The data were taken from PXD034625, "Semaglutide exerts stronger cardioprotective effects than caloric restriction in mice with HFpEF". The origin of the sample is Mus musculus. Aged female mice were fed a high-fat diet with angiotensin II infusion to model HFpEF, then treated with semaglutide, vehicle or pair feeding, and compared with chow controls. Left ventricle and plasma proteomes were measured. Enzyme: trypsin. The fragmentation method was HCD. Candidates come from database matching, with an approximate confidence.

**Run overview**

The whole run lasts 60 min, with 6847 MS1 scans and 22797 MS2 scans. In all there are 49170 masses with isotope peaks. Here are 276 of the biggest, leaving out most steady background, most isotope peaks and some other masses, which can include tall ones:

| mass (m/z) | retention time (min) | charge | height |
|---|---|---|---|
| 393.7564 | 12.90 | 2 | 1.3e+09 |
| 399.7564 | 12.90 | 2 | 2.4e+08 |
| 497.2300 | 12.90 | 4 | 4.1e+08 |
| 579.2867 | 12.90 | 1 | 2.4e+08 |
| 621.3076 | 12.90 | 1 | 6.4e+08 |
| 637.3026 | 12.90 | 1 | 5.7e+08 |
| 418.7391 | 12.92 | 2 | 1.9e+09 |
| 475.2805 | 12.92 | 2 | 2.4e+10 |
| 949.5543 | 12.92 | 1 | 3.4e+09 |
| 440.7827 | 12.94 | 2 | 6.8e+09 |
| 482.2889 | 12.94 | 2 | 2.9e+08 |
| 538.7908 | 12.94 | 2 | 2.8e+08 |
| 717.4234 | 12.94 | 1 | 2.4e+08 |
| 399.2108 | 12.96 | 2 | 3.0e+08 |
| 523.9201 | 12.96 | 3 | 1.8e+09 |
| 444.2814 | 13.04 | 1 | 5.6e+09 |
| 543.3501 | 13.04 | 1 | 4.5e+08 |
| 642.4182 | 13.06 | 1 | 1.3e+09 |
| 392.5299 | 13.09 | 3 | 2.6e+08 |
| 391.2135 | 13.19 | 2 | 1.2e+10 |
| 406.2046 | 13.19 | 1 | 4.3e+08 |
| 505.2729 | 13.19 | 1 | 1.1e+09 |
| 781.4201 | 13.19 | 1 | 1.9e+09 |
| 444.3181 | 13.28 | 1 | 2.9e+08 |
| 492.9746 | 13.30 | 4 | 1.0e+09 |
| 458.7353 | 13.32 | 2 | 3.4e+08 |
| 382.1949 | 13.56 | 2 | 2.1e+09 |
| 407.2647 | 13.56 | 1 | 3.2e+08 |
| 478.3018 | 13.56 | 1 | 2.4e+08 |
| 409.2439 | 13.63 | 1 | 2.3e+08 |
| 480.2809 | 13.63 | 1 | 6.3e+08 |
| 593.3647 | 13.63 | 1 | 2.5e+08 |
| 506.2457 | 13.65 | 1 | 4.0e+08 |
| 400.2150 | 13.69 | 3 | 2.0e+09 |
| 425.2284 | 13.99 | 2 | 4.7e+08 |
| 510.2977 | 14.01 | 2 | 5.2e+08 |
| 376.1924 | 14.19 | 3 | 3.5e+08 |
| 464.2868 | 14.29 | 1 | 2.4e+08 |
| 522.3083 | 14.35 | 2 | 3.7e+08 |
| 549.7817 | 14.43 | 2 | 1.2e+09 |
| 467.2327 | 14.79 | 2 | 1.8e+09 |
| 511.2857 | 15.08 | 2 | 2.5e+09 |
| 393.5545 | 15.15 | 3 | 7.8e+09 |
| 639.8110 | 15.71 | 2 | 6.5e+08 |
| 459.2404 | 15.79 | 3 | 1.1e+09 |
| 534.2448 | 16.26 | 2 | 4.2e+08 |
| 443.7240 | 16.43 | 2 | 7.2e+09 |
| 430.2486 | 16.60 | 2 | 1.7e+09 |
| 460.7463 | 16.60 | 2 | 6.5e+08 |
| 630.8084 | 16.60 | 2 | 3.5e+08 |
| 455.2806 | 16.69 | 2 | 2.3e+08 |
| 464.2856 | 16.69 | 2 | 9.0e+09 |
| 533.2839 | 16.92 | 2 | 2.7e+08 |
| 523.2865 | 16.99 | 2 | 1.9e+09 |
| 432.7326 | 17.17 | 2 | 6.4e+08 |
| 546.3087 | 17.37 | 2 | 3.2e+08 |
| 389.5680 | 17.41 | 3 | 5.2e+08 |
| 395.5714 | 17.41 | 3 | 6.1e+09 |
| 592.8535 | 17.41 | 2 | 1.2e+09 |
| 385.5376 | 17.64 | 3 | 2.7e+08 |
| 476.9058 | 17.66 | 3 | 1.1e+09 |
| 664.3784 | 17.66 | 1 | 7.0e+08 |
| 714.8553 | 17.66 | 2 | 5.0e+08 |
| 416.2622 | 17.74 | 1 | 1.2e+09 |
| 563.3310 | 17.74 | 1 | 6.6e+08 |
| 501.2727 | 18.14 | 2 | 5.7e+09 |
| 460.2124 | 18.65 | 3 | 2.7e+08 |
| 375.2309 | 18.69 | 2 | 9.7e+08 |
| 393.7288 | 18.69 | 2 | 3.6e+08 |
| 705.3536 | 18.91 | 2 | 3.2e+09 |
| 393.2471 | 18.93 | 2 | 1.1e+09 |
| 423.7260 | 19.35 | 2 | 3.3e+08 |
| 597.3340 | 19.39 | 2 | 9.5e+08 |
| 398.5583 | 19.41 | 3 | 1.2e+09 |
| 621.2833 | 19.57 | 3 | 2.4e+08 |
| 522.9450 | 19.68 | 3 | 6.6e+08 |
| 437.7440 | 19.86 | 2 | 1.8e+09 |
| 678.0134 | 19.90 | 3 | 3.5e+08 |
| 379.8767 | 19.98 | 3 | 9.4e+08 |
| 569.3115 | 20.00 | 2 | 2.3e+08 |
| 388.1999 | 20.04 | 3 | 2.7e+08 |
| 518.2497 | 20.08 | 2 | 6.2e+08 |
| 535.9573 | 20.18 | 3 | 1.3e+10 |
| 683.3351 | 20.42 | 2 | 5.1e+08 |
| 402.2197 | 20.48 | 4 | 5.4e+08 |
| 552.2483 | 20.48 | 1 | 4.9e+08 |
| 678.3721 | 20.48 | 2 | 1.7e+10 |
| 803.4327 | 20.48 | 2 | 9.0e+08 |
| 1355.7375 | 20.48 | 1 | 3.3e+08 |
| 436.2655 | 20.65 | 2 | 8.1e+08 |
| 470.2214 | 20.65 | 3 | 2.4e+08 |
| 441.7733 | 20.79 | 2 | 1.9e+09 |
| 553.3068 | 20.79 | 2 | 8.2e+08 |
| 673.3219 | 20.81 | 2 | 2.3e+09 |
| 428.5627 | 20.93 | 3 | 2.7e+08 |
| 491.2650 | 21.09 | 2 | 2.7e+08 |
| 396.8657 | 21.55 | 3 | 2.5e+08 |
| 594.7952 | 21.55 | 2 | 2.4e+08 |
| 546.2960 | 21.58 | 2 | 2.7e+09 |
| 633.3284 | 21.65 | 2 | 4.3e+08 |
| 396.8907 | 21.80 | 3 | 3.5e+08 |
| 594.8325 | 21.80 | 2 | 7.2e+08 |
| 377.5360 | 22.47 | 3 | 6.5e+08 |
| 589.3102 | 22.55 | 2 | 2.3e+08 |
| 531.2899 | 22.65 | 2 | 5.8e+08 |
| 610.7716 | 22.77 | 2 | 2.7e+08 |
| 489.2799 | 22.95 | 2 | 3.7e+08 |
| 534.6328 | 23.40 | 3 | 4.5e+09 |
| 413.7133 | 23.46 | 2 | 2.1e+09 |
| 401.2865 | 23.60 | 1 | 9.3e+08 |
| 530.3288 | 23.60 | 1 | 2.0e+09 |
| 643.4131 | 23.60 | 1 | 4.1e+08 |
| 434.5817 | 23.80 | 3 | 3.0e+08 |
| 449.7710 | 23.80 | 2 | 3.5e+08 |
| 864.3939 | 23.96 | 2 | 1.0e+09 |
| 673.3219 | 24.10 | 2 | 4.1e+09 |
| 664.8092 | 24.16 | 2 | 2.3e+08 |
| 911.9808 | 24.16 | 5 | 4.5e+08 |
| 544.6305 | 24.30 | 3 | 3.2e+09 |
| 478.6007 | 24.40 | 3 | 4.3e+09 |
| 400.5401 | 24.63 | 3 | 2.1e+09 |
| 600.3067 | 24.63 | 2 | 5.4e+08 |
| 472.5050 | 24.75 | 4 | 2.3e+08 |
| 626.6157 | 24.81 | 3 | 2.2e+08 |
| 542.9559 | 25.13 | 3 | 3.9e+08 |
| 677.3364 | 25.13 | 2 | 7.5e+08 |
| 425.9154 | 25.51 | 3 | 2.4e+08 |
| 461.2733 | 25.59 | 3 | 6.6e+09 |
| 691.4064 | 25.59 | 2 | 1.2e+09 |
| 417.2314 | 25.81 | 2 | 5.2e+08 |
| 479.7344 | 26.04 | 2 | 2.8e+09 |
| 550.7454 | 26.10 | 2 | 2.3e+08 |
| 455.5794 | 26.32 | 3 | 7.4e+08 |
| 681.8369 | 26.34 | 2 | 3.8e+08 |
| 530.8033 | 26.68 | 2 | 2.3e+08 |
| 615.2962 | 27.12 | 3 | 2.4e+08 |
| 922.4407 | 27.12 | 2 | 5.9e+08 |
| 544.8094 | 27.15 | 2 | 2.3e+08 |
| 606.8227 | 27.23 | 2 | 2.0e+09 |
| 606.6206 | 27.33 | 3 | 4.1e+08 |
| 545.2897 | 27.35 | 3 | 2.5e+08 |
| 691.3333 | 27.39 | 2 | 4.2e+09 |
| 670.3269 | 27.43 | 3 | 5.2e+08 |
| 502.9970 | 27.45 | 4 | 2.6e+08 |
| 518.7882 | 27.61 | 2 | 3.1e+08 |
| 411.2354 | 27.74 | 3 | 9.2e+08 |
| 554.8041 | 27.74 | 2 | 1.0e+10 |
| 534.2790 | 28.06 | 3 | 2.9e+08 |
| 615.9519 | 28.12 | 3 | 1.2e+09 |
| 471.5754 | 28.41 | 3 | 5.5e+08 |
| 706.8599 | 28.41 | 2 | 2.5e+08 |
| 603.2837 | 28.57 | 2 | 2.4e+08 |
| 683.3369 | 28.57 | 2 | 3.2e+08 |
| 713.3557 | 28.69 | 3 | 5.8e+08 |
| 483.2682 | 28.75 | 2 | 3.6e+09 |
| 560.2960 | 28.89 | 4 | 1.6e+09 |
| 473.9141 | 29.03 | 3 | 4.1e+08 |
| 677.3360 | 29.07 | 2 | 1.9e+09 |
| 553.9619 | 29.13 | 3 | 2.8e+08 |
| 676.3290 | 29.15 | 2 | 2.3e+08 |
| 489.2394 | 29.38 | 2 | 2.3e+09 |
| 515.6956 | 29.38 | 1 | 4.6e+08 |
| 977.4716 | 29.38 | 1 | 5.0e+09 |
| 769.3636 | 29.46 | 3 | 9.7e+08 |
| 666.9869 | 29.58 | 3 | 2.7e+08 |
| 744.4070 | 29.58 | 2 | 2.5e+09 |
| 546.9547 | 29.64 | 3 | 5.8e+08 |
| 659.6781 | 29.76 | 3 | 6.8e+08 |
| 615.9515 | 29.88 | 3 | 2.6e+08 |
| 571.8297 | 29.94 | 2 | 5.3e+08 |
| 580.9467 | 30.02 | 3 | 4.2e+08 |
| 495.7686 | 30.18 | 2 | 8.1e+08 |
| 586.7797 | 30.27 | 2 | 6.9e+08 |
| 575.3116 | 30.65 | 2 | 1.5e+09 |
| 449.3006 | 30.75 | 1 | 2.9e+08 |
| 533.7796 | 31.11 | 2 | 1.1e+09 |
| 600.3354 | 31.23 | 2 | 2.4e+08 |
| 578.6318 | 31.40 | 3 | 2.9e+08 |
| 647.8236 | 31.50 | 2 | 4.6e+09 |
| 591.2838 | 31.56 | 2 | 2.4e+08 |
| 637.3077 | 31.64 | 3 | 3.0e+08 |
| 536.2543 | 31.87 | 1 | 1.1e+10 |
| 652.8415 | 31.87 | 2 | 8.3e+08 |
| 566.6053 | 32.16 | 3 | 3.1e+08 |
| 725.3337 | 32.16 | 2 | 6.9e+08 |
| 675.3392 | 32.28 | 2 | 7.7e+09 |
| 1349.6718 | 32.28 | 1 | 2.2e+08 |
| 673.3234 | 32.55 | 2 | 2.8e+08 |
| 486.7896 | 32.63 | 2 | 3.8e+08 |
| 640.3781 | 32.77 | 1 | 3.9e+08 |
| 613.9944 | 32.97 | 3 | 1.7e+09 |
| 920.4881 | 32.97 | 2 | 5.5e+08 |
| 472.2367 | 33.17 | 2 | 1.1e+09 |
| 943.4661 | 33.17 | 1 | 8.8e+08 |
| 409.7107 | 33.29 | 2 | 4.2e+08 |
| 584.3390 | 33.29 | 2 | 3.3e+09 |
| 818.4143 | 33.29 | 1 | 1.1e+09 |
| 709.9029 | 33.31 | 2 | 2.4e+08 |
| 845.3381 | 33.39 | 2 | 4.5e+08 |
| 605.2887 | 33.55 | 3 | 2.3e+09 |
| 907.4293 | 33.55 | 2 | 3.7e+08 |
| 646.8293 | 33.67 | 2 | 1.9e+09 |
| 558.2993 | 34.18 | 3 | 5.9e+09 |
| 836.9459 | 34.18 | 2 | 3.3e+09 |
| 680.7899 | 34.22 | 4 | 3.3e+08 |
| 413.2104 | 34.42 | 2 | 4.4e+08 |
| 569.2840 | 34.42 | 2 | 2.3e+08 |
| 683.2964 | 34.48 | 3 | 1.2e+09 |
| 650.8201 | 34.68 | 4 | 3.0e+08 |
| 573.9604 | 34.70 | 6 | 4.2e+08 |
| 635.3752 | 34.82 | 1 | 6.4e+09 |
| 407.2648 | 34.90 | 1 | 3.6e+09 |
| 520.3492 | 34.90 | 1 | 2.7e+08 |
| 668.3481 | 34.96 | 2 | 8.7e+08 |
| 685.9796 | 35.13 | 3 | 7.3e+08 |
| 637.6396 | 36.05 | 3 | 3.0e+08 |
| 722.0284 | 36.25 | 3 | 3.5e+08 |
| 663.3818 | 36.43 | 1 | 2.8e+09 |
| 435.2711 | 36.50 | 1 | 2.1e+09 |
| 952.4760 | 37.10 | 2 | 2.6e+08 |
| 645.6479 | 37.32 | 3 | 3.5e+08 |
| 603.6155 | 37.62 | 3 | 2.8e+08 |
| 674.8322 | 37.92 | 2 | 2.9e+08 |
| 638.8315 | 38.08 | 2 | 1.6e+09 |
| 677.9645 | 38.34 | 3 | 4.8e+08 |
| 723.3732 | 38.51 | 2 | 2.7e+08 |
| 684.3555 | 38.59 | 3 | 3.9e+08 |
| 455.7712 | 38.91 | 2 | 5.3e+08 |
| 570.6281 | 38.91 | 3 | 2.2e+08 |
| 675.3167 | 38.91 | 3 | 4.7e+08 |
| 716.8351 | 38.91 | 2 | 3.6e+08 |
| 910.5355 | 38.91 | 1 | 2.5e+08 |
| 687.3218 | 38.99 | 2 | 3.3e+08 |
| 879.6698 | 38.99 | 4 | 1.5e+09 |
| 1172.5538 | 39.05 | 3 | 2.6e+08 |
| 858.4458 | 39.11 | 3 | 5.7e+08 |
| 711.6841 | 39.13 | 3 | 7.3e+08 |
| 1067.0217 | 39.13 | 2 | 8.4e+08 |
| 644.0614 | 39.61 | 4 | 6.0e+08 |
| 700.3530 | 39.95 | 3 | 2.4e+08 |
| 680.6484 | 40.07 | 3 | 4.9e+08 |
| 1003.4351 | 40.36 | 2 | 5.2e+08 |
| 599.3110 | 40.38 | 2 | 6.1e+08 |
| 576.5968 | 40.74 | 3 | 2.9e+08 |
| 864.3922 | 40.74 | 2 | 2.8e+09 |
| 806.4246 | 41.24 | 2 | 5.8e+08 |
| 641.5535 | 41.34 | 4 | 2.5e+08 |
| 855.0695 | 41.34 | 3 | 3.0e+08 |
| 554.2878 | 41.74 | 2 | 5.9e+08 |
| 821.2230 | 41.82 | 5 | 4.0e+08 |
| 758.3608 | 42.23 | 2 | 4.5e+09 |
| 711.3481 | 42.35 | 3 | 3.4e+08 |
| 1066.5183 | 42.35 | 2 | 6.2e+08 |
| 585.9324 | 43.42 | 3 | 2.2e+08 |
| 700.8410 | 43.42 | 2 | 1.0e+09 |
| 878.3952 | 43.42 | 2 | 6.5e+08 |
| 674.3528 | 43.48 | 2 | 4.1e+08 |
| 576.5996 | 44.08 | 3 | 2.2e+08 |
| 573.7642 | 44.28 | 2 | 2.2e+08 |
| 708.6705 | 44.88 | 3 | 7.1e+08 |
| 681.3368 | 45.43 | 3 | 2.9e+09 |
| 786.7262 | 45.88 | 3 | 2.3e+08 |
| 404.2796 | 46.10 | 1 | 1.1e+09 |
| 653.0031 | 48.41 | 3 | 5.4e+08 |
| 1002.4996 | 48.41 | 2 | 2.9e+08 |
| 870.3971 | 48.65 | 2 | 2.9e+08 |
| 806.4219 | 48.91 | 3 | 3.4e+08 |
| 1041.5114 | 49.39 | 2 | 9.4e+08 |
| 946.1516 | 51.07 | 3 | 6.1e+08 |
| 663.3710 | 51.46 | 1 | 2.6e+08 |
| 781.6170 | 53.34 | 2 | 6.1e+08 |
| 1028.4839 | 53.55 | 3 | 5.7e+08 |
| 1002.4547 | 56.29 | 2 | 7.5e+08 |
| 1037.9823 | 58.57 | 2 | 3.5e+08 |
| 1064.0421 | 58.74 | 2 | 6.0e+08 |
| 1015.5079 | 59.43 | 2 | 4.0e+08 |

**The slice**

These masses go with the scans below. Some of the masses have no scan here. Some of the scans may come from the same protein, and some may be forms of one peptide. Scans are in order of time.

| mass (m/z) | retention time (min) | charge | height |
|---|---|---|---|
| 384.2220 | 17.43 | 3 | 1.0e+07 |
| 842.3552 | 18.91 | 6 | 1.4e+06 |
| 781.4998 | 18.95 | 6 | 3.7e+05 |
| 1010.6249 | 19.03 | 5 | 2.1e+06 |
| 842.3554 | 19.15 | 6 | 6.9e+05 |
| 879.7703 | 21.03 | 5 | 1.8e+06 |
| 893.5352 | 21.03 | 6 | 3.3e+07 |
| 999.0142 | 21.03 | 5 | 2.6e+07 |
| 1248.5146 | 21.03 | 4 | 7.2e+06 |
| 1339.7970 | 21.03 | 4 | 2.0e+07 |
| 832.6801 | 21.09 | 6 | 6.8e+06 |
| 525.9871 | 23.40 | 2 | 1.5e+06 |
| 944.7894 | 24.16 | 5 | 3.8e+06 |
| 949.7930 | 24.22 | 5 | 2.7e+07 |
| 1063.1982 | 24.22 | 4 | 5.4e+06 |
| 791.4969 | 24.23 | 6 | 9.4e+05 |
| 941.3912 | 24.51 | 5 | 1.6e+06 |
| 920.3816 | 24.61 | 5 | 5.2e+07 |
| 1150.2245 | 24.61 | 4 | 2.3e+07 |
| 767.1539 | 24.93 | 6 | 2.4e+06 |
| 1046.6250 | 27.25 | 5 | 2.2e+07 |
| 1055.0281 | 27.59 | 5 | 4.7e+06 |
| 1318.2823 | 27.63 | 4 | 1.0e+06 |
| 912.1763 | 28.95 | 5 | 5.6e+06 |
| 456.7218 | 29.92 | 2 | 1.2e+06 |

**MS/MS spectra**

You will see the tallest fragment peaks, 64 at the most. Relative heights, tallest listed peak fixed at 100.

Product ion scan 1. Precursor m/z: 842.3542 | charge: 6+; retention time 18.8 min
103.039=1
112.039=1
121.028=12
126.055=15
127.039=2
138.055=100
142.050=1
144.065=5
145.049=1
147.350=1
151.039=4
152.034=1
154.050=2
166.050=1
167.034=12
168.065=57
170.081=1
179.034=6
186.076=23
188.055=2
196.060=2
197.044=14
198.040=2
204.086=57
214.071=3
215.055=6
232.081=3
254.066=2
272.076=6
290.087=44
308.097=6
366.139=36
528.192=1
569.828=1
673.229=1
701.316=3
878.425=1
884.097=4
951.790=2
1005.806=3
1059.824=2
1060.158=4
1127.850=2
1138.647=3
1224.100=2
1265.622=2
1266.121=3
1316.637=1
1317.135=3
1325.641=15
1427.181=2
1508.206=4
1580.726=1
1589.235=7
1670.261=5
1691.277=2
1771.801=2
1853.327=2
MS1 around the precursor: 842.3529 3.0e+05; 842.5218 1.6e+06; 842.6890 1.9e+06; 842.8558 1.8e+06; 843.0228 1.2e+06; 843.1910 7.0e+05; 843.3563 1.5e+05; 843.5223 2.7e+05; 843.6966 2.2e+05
Interpreted peaks: none
Possible peptides: none found

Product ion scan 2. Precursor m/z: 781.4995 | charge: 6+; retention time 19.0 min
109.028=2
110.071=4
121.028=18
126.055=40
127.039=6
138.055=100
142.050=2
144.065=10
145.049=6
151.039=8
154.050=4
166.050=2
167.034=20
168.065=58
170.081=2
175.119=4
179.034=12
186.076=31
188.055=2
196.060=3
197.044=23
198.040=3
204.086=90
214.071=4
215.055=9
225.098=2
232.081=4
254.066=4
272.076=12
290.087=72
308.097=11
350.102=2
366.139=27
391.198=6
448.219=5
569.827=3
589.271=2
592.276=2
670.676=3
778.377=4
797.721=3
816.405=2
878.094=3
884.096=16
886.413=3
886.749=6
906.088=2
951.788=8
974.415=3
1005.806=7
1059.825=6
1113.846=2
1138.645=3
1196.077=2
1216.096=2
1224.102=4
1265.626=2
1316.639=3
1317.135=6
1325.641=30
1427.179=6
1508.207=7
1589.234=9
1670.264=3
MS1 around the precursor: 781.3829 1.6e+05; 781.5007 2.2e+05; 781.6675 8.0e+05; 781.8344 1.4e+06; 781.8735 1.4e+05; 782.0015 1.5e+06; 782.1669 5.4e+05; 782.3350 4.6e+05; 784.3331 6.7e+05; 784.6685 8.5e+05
Interpreted peaks: none
Possible peptides: none found

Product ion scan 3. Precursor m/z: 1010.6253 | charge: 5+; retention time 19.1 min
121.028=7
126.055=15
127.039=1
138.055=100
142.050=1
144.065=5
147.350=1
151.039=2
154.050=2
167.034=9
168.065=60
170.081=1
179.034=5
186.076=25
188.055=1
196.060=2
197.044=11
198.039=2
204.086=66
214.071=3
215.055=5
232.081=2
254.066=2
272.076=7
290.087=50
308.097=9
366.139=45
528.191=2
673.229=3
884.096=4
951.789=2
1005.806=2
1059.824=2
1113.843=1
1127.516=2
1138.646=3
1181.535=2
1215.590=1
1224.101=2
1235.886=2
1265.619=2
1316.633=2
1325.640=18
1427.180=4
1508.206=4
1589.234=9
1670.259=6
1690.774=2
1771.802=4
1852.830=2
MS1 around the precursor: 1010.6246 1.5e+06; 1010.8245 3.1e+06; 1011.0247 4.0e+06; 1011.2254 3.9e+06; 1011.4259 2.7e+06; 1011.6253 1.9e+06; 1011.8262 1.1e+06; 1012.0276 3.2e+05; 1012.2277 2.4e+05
Interpreted peaks: none
Possible peptides: unassigned

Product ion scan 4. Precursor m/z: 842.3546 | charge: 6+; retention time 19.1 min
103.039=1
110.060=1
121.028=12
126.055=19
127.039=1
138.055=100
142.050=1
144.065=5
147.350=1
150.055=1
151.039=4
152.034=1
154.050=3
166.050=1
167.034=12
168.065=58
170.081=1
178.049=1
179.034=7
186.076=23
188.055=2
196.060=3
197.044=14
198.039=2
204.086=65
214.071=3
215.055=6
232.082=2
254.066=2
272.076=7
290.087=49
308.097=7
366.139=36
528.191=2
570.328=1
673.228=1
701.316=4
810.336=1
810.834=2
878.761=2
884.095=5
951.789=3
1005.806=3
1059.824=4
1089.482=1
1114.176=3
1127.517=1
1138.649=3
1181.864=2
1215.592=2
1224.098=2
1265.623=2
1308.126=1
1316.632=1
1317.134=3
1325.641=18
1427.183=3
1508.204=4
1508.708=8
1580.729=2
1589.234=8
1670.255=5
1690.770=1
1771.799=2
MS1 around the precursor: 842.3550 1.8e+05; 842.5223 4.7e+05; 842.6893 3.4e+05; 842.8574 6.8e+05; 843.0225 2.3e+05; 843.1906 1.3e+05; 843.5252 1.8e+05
Interpreted peaks: none
Possible peptides: no confident match

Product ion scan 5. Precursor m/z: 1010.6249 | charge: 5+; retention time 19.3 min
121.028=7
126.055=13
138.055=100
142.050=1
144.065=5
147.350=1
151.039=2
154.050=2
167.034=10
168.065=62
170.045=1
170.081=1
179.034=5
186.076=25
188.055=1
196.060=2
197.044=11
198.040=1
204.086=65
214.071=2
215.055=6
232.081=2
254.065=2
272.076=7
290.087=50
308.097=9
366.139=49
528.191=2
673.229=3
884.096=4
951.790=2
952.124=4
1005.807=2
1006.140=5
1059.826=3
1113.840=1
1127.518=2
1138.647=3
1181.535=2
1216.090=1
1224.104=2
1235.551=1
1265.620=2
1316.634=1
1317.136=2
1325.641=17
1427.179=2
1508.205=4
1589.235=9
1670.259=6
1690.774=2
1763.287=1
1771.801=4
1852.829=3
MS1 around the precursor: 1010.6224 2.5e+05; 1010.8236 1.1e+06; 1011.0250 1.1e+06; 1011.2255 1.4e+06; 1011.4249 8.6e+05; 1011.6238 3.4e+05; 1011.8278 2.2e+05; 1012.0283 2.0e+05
Interpreted peaks: none
Possible peptides: no confident match

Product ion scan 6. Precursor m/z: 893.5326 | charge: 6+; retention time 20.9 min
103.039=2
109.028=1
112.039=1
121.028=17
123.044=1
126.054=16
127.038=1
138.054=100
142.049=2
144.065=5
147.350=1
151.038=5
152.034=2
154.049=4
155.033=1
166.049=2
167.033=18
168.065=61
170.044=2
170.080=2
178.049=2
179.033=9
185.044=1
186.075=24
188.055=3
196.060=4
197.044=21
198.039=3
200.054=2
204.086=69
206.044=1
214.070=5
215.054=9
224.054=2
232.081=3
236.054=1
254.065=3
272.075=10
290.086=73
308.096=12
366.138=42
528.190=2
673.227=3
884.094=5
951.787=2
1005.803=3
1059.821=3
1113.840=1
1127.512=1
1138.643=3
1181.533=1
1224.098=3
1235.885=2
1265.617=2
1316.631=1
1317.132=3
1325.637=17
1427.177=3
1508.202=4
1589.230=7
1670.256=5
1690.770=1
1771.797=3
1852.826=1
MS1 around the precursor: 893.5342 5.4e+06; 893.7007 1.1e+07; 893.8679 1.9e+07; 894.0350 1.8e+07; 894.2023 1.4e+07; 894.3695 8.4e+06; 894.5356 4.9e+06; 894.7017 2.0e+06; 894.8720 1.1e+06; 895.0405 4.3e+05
Interpreted peaks: none
Possible peptides: not identified

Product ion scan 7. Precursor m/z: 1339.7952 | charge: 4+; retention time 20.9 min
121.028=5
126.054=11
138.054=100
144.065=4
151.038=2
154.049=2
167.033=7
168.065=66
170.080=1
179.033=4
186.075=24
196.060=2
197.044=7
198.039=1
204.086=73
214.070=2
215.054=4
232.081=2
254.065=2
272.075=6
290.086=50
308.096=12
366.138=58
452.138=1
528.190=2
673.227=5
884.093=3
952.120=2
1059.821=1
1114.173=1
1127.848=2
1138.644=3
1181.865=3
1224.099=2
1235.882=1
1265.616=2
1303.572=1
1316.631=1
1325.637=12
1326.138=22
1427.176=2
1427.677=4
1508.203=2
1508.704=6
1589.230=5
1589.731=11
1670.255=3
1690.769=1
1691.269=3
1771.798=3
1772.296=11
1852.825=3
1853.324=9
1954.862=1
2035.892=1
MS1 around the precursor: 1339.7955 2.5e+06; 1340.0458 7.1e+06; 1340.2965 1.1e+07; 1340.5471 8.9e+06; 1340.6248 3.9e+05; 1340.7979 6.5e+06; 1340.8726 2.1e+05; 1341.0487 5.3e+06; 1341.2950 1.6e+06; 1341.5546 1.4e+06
Interpreted peaks: none
Possible peptides: unknown

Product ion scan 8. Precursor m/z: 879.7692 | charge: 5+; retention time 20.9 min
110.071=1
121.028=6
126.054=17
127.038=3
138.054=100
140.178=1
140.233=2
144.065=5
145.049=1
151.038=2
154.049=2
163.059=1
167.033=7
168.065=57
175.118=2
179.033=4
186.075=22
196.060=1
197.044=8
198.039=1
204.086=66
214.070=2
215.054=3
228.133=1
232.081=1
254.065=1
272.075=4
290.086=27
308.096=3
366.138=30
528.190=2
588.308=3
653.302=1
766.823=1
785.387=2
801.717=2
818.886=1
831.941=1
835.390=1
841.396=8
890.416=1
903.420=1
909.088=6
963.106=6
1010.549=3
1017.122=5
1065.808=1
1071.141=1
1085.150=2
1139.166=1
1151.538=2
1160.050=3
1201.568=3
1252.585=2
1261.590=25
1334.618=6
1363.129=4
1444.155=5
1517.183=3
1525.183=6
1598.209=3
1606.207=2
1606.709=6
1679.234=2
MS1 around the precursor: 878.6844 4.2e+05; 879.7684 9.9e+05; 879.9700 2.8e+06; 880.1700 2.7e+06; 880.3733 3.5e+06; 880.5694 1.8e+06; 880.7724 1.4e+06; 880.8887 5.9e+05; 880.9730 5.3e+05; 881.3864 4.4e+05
Interpreted peaks: none
Possible peptides: not identified

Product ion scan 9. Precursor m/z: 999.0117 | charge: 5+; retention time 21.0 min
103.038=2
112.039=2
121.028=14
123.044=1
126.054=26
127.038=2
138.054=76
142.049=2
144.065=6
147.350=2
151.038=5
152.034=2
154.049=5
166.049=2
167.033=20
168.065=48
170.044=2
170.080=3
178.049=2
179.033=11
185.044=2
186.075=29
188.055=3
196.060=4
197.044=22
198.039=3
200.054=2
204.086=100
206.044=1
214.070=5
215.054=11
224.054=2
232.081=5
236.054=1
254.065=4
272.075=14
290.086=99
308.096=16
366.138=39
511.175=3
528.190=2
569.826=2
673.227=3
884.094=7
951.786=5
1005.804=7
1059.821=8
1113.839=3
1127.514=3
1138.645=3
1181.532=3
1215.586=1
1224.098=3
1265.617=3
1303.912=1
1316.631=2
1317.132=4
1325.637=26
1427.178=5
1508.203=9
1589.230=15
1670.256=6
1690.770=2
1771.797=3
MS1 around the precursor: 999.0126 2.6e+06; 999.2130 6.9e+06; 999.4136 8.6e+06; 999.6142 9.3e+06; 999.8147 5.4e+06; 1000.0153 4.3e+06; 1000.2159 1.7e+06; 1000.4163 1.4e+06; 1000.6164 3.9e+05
Interpreted peaks: none
Possible peptides: unassigned

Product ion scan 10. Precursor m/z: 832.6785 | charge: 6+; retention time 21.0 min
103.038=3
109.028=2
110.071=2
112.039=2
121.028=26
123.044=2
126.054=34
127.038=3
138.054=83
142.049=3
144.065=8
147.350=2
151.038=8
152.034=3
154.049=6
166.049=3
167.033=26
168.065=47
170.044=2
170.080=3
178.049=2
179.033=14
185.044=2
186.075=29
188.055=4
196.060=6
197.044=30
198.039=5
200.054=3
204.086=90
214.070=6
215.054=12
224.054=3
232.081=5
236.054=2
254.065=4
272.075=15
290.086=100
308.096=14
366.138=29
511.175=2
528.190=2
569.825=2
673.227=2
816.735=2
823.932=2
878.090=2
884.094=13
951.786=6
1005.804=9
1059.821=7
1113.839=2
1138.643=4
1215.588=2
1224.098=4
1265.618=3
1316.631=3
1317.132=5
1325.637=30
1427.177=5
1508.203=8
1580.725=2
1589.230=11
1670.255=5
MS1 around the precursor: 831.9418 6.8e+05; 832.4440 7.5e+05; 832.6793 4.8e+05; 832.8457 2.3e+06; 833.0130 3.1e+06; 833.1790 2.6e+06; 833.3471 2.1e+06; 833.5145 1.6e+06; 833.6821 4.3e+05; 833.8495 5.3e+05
Interpreted peaks: none
Possible peptides: no peptide assigned

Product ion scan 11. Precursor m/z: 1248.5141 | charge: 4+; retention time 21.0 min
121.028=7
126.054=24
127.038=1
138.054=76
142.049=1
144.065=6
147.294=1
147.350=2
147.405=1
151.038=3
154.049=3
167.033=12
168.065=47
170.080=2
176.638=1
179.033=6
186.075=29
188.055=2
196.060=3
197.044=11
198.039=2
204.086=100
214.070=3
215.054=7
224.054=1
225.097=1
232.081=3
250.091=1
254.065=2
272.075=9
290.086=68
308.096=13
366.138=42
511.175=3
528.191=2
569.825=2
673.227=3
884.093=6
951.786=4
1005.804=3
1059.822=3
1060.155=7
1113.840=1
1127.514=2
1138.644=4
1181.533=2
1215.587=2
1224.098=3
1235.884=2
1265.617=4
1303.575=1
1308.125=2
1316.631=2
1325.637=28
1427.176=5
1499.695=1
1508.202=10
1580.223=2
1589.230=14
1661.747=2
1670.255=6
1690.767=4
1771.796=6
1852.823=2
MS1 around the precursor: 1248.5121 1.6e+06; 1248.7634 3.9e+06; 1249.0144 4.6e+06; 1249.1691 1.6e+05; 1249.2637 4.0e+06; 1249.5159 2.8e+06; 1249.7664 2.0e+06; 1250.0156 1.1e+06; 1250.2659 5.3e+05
Interpreted peaks: none
Possible peptides: unidentified

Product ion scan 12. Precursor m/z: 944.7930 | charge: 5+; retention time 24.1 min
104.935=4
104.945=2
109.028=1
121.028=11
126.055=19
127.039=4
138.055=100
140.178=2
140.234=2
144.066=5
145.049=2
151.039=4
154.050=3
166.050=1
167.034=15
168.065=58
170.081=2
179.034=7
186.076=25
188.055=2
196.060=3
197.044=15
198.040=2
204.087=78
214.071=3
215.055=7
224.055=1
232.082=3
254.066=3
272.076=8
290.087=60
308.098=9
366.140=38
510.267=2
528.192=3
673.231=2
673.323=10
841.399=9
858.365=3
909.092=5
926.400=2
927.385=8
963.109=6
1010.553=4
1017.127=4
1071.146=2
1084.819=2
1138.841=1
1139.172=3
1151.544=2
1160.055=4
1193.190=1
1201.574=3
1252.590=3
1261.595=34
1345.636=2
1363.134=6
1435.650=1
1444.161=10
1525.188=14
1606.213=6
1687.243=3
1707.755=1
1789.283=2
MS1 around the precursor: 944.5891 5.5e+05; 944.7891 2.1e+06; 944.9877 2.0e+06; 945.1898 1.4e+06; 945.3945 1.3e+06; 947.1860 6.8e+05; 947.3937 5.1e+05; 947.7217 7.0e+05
Interpreted peaks: none
Possible peptides: not identified

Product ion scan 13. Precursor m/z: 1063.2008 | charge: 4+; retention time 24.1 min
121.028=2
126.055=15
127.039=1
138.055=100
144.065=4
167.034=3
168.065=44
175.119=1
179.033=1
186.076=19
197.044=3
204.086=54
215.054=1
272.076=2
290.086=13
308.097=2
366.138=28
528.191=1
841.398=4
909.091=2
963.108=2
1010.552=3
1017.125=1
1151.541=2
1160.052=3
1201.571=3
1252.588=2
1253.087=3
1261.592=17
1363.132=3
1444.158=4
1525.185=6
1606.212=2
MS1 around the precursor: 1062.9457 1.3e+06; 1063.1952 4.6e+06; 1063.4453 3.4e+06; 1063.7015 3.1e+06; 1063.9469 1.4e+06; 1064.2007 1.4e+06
Interpreted peaks: none
Possible peptides: no peptide assigned

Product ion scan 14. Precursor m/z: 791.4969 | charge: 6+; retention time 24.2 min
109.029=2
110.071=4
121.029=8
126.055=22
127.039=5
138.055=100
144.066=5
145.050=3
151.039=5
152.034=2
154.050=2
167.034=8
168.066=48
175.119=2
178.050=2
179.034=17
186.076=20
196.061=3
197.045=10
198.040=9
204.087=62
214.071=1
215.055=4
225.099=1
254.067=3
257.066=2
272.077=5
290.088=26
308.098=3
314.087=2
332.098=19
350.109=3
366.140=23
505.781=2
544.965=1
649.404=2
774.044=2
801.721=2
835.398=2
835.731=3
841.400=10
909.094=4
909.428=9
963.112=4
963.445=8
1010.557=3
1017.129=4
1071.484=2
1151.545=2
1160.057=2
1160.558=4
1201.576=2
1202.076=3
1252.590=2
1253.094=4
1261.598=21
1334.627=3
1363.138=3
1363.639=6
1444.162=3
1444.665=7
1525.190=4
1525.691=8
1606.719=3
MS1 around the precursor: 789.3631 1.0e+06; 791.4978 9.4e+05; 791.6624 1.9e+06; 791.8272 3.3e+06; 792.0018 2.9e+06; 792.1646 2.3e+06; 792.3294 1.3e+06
Interpreted peaks:
y(1): 175.119
y(5): 649.404
y(8): 1010.557
y(8)²⁺: 505.781
b(2): 225.099
HexNAc fragment oxonium: 138.055
HexNAc fragment oxonium: 144.066
HexNAc-2H2O oxonium: 168.066
HexNAc-H2O oxonium: 186.076
HexNAc oxonium: 204.087
NeuGc-H2O oxonium: 290.088
NeuGc oxonium: 308.098
HexHexNAc oxonium: 366.140
Y1³⁺: 841.400
Y2³⁺: 909.094
Y3³⁺: 963.112
Y4³⁺: 1017.129
Y0²⁺: 1160.057
Y1²⁺: 1261.598
Y1+Fuc²⁺: 1334.627
Y2²⁺: 1363.138
Y3²⁺: 1444.162
Y4²⁺: 1525.190
Imm-H: 110.071
Y2³⁺ 13C: 909.428
Y3³⁺ 13C: 963.445
Y0²⁺ 13C: 1160.558
Y2²⁺ 13C: 1363.639
Y3²⁺ 13C: 1444.665
Y4²⁺ 13C: 1525.691
Possible peptides:
#1 HSIEHFNN[Glycan:HexNAc5Hex4Fuc1NeuGc2]NTDHSHLFTLR picked at isotope +1 - strong
From: Kininogen-1 (Kng1, O08677)

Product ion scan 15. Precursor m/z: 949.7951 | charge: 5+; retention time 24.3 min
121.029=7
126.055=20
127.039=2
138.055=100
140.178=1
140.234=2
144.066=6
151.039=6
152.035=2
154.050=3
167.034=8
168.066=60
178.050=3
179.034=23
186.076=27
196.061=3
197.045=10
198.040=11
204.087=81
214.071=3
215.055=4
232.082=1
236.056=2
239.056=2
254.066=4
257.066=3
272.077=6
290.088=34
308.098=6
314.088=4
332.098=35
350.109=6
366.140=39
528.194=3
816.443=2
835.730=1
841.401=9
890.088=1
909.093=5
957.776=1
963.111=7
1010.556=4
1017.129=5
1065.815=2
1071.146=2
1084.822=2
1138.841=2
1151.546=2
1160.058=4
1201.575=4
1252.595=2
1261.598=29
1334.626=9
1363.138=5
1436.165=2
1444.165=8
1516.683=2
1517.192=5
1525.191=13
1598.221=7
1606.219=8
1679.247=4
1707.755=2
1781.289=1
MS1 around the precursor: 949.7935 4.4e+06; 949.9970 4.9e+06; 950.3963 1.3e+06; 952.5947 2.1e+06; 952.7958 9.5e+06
Interpreted peaks: none
Possible peptides: none found

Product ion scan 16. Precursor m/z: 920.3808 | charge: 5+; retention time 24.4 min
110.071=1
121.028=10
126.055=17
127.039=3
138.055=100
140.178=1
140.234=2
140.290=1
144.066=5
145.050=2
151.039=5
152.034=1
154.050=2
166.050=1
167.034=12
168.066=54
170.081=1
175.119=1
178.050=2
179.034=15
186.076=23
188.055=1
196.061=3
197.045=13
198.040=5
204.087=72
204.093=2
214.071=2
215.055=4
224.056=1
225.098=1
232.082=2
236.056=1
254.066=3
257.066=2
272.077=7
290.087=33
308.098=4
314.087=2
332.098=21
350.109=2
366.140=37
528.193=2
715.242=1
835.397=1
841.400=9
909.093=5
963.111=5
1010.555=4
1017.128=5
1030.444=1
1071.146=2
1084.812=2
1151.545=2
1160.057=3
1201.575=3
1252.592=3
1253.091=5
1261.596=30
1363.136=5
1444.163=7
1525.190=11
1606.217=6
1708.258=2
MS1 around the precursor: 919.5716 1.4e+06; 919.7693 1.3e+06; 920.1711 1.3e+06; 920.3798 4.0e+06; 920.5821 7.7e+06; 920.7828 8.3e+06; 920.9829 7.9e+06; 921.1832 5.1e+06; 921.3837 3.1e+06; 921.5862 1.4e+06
Interpreted peaks: none
Possible peptides: not identified

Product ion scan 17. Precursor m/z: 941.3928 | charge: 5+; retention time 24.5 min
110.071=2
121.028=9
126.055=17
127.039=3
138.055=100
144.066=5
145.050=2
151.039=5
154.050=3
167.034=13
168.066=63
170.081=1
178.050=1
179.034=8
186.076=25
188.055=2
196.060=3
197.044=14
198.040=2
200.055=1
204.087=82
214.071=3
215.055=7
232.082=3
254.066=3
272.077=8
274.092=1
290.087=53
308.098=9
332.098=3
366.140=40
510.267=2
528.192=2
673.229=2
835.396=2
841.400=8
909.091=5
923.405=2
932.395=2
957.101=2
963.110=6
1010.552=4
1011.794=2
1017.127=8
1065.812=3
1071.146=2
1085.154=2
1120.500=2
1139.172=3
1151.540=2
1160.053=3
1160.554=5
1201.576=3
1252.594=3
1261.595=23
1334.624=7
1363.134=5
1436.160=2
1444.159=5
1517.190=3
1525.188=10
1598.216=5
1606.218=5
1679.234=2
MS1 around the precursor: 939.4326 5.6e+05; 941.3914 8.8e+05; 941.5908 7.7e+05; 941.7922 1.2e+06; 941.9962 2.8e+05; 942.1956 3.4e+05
Interpreted peaks: none
Possible peptides: none found

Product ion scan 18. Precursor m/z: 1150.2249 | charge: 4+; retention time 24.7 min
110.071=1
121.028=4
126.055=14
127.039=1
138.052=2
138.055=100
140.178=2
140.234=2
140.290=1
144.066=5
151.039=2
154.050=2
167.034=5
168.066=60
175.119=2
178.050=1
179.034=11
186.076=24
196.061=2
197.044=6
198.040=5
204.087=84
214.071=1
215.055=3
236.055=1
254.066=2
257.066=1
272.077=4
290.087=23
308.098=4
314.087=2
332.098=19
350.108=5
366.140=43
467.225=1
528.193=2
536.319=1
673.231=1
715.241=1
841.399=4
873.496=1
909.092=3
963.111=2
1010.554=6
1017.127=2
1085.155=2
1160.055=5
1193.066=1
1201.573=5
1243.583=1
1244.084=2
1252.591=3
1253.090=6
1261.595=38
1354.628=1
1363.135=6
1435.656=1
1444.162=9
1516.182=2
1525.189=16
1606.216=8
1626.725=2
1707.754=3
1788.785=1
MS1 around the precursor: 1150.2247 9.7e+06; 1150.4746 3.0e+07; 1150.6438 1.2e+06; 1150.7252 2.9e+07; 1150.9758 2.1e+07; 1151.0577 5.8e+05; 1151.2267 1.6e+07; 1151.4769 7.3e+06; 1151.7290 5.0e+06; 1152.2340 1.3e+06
Interpreted peaks:
y(1): 175.119
y(4): 536.319
y(7): 873.496
y(8): 1010.554
b(4): 467.225
HexNAc fragment oxonium: 138.055
HexNAc fragment oxonium: 144.066
HexNAc-2H2O oxonium: 168.066
HexNAc-H2O oxonium: 186.076
HexNAc oxonium: 204.087
NeuGc-H2O oxonium: 290.087
NeuGc oxonium: 308.098
HexHexNAc oxonium: 366.140
Hex2HexNAc oxonium: 528.193
Y1³⁺: 841.399
Y2³⁺: 909.092
Y3³⁺: 963.111
Y4³⁺: 1017.127
Y0²⁺: 1160.055
Y1²⁺: 1261.595
Y2²⁺: 1363.135
Y3²⁺: 1444.162
Y4²⁺: 1525.189
Y5²⁺: 1606.216
Imm-H: 110.071
Possible peptides:
#1 HSIEHFNN[Glycan:HexNAc5Hex4NeuGc2]NTDHSHLFTLR picked at isotope +1 - strong
From: Kininogen-1 (Kng1, O08677)

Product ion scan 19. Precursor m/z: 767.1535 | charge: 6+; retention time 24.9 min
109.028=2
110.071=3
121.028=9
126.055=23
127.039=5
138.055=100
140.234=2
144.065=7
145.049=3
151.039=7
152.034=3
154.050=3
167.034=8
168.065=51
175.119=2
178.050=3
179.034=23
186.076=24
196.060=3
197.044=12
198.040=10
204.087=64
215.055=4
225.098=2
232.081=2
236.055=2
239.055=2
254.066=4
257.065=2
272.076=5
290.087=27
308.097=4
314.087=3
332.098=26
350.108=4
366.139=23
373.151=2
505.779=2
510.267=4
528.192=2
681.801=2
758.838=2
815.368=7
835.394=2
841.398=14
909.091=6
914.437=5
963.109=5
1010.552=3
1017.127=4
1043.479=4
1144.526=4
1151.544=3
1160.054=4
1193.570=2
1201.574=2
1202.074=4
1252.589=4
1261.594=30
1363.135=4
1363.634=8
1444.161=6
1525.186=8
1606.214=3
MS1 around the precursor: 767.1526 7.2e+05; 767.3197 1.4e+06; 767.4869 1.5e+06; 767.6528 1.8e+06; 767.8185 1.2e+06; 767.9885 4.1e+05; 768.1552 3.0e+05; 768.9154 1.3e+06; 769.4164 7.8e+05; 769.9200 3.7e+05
Interpreted peaks: none
Possible peptides: unknown

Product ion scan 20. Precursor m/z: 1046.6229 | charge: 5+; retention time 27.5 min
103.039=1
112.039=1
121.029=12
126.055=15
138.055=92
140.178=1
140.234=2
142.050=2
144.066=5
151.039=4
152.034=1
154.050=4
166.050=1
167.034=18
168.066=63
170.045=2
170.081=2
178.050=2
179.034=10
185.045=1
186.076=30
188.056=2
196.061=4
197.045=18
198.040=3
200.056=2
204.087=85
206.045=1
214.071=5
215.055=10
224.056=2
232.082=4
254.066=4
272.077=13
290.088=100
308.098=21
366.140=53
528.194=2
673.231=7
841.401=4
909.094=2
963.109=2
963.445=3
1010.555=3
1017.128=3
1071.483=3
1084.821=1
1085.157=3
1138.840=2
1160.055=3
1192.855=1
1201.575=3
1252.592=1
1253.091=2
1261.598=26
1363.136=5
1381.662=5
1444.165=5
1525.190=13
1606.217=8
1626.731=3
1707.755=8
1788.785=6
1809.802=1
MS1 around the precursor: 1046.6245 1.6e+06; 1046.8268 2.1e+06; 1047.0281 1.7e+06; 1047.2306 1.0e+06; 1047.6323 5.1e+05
Interpreted peaks: none
Possible peptides: unidentified

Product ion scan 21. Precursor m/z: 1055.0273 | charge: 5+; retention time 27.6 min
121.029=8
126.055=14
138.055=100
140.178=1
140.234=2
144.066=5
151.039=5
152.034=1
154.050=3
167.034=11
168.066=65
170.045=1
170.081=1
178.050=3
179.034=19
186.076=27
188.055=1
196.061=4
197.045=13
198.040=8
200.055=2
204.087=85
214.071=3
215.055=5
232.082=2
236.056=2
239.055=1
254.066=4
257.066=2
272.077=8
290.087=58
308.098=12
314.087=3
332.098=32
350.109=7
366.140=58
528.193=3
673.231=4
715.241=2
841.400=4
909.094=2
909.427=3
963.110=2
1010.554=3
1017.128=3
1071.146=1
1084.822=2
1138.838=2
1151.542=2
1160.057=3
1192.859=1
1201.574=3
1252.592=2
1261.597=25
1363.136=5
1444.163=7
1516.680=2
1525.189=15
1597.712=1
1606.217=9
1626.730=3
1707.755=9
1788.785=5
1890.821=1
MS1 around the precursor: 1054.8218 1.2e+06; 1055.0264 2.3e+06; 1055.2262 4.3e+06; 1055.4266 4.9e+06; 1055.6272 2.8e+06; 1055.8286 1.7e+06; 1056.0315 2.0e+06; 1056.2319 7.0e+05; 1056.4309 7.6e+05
Interpreted peaks: none
Possible peptides: none found

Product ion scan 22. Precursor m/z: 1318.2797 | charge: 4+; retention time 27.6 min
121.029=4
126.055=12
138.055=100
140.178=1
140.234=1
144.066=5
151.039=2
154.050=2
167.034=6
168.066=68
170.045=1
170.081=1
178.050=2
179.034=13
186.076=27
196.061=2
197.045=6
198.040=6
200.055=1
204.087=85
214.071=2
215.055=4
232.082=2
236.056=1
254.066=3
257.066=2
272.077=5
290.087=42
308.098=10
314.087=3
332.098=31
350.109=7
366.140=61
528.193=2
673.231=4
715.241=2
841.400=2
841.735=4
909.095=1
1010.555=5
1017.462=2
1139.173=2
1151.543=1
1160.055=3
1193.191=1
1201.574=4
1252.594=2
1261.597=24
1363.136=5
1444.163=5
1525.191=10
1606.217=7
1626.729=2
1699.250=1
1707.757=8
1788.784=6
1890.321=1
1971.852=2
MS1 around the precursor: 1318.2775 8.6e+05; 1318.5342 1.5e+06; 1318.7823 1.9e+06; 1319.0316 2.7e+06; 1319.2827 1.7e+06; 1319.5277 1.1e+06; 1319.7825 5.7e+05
Interpreted peaks: none
Possible peptides: no confident match

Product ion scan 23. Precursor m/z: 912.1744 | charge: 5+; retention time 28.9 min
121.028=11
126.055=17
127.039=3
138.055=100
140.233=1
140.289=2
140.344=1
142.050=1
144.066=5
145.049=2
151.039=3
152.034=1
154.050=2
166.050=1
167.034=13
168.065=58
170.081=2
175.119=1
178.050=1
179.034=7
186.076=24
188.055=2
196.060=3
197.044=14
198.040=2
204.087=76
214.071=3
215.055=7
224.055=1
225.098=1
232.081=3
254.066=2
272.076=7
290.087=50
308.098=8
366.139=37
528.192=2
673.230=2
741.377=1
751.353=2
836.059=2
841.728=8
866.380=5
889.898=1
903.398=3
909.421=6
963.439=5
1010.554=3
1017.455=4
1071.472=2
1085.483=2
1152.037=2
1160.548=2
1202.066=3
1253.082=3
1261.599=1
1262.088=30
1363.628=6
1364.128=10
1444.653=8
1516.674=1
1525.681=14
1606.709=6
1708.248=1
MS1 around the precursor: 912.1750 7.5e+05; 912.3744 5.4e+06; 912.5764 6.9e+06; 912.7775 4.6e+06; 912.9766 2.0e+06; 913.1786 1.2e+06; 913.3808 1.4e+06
Interpreted peaks: none
Possible peptides: no reliable match

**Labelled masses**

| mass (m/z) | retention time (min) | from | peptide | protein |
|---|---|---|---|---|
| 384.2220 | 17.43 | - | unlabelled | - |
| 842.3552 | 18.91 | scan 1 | unlabelled | - |
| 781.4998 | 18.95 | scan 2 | unlabelled | - |
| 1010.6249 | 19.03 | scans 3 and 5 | unlabelled | - |
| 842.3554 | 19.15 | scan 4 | unlabelled | - |
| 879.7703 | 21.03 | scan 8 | unlabelled | - |
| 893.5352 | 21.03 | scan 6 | unlabelled | - |
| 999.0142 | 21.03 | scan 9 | unlabelled | - |
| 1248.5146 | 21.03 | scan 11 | unlabelled | - |
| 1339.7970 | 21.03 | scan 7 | unlabelled | - |
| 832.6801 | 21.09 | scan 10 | unlabelled | - |
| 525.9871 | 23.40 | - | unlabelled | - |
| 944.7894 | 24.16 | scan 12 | unlabelled | - |
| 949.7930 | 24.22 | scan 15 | unlabelled | - |
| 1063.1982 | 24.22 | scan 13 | unlabelled | - |
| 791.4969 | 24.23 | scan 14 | HSIEHFNN[Glycan:HexNAc5Hex4Fuc1NeuGc2]NTDHSHLFTLR picked at isotope +1 | Kng1 |
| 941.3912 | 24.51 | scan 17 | unlabelled | - |
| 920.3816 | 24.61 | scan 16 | unlabelled | - |
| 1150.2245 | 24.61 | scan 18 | HSIEHFNN[Glycan:HexNAc5Hex4NeuGc2]NTDHSHLFTLR picked at isotope +1 | Kng1 |
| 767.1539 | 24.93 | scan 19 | unlabelled | - |
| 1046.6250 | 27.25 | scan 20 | unlabelled | - |
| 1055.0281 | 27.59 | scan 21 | unlabelled | - |
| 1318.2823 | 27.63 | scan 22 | unlabelled | - |
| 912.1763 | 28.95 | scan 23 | unlabelled | - |
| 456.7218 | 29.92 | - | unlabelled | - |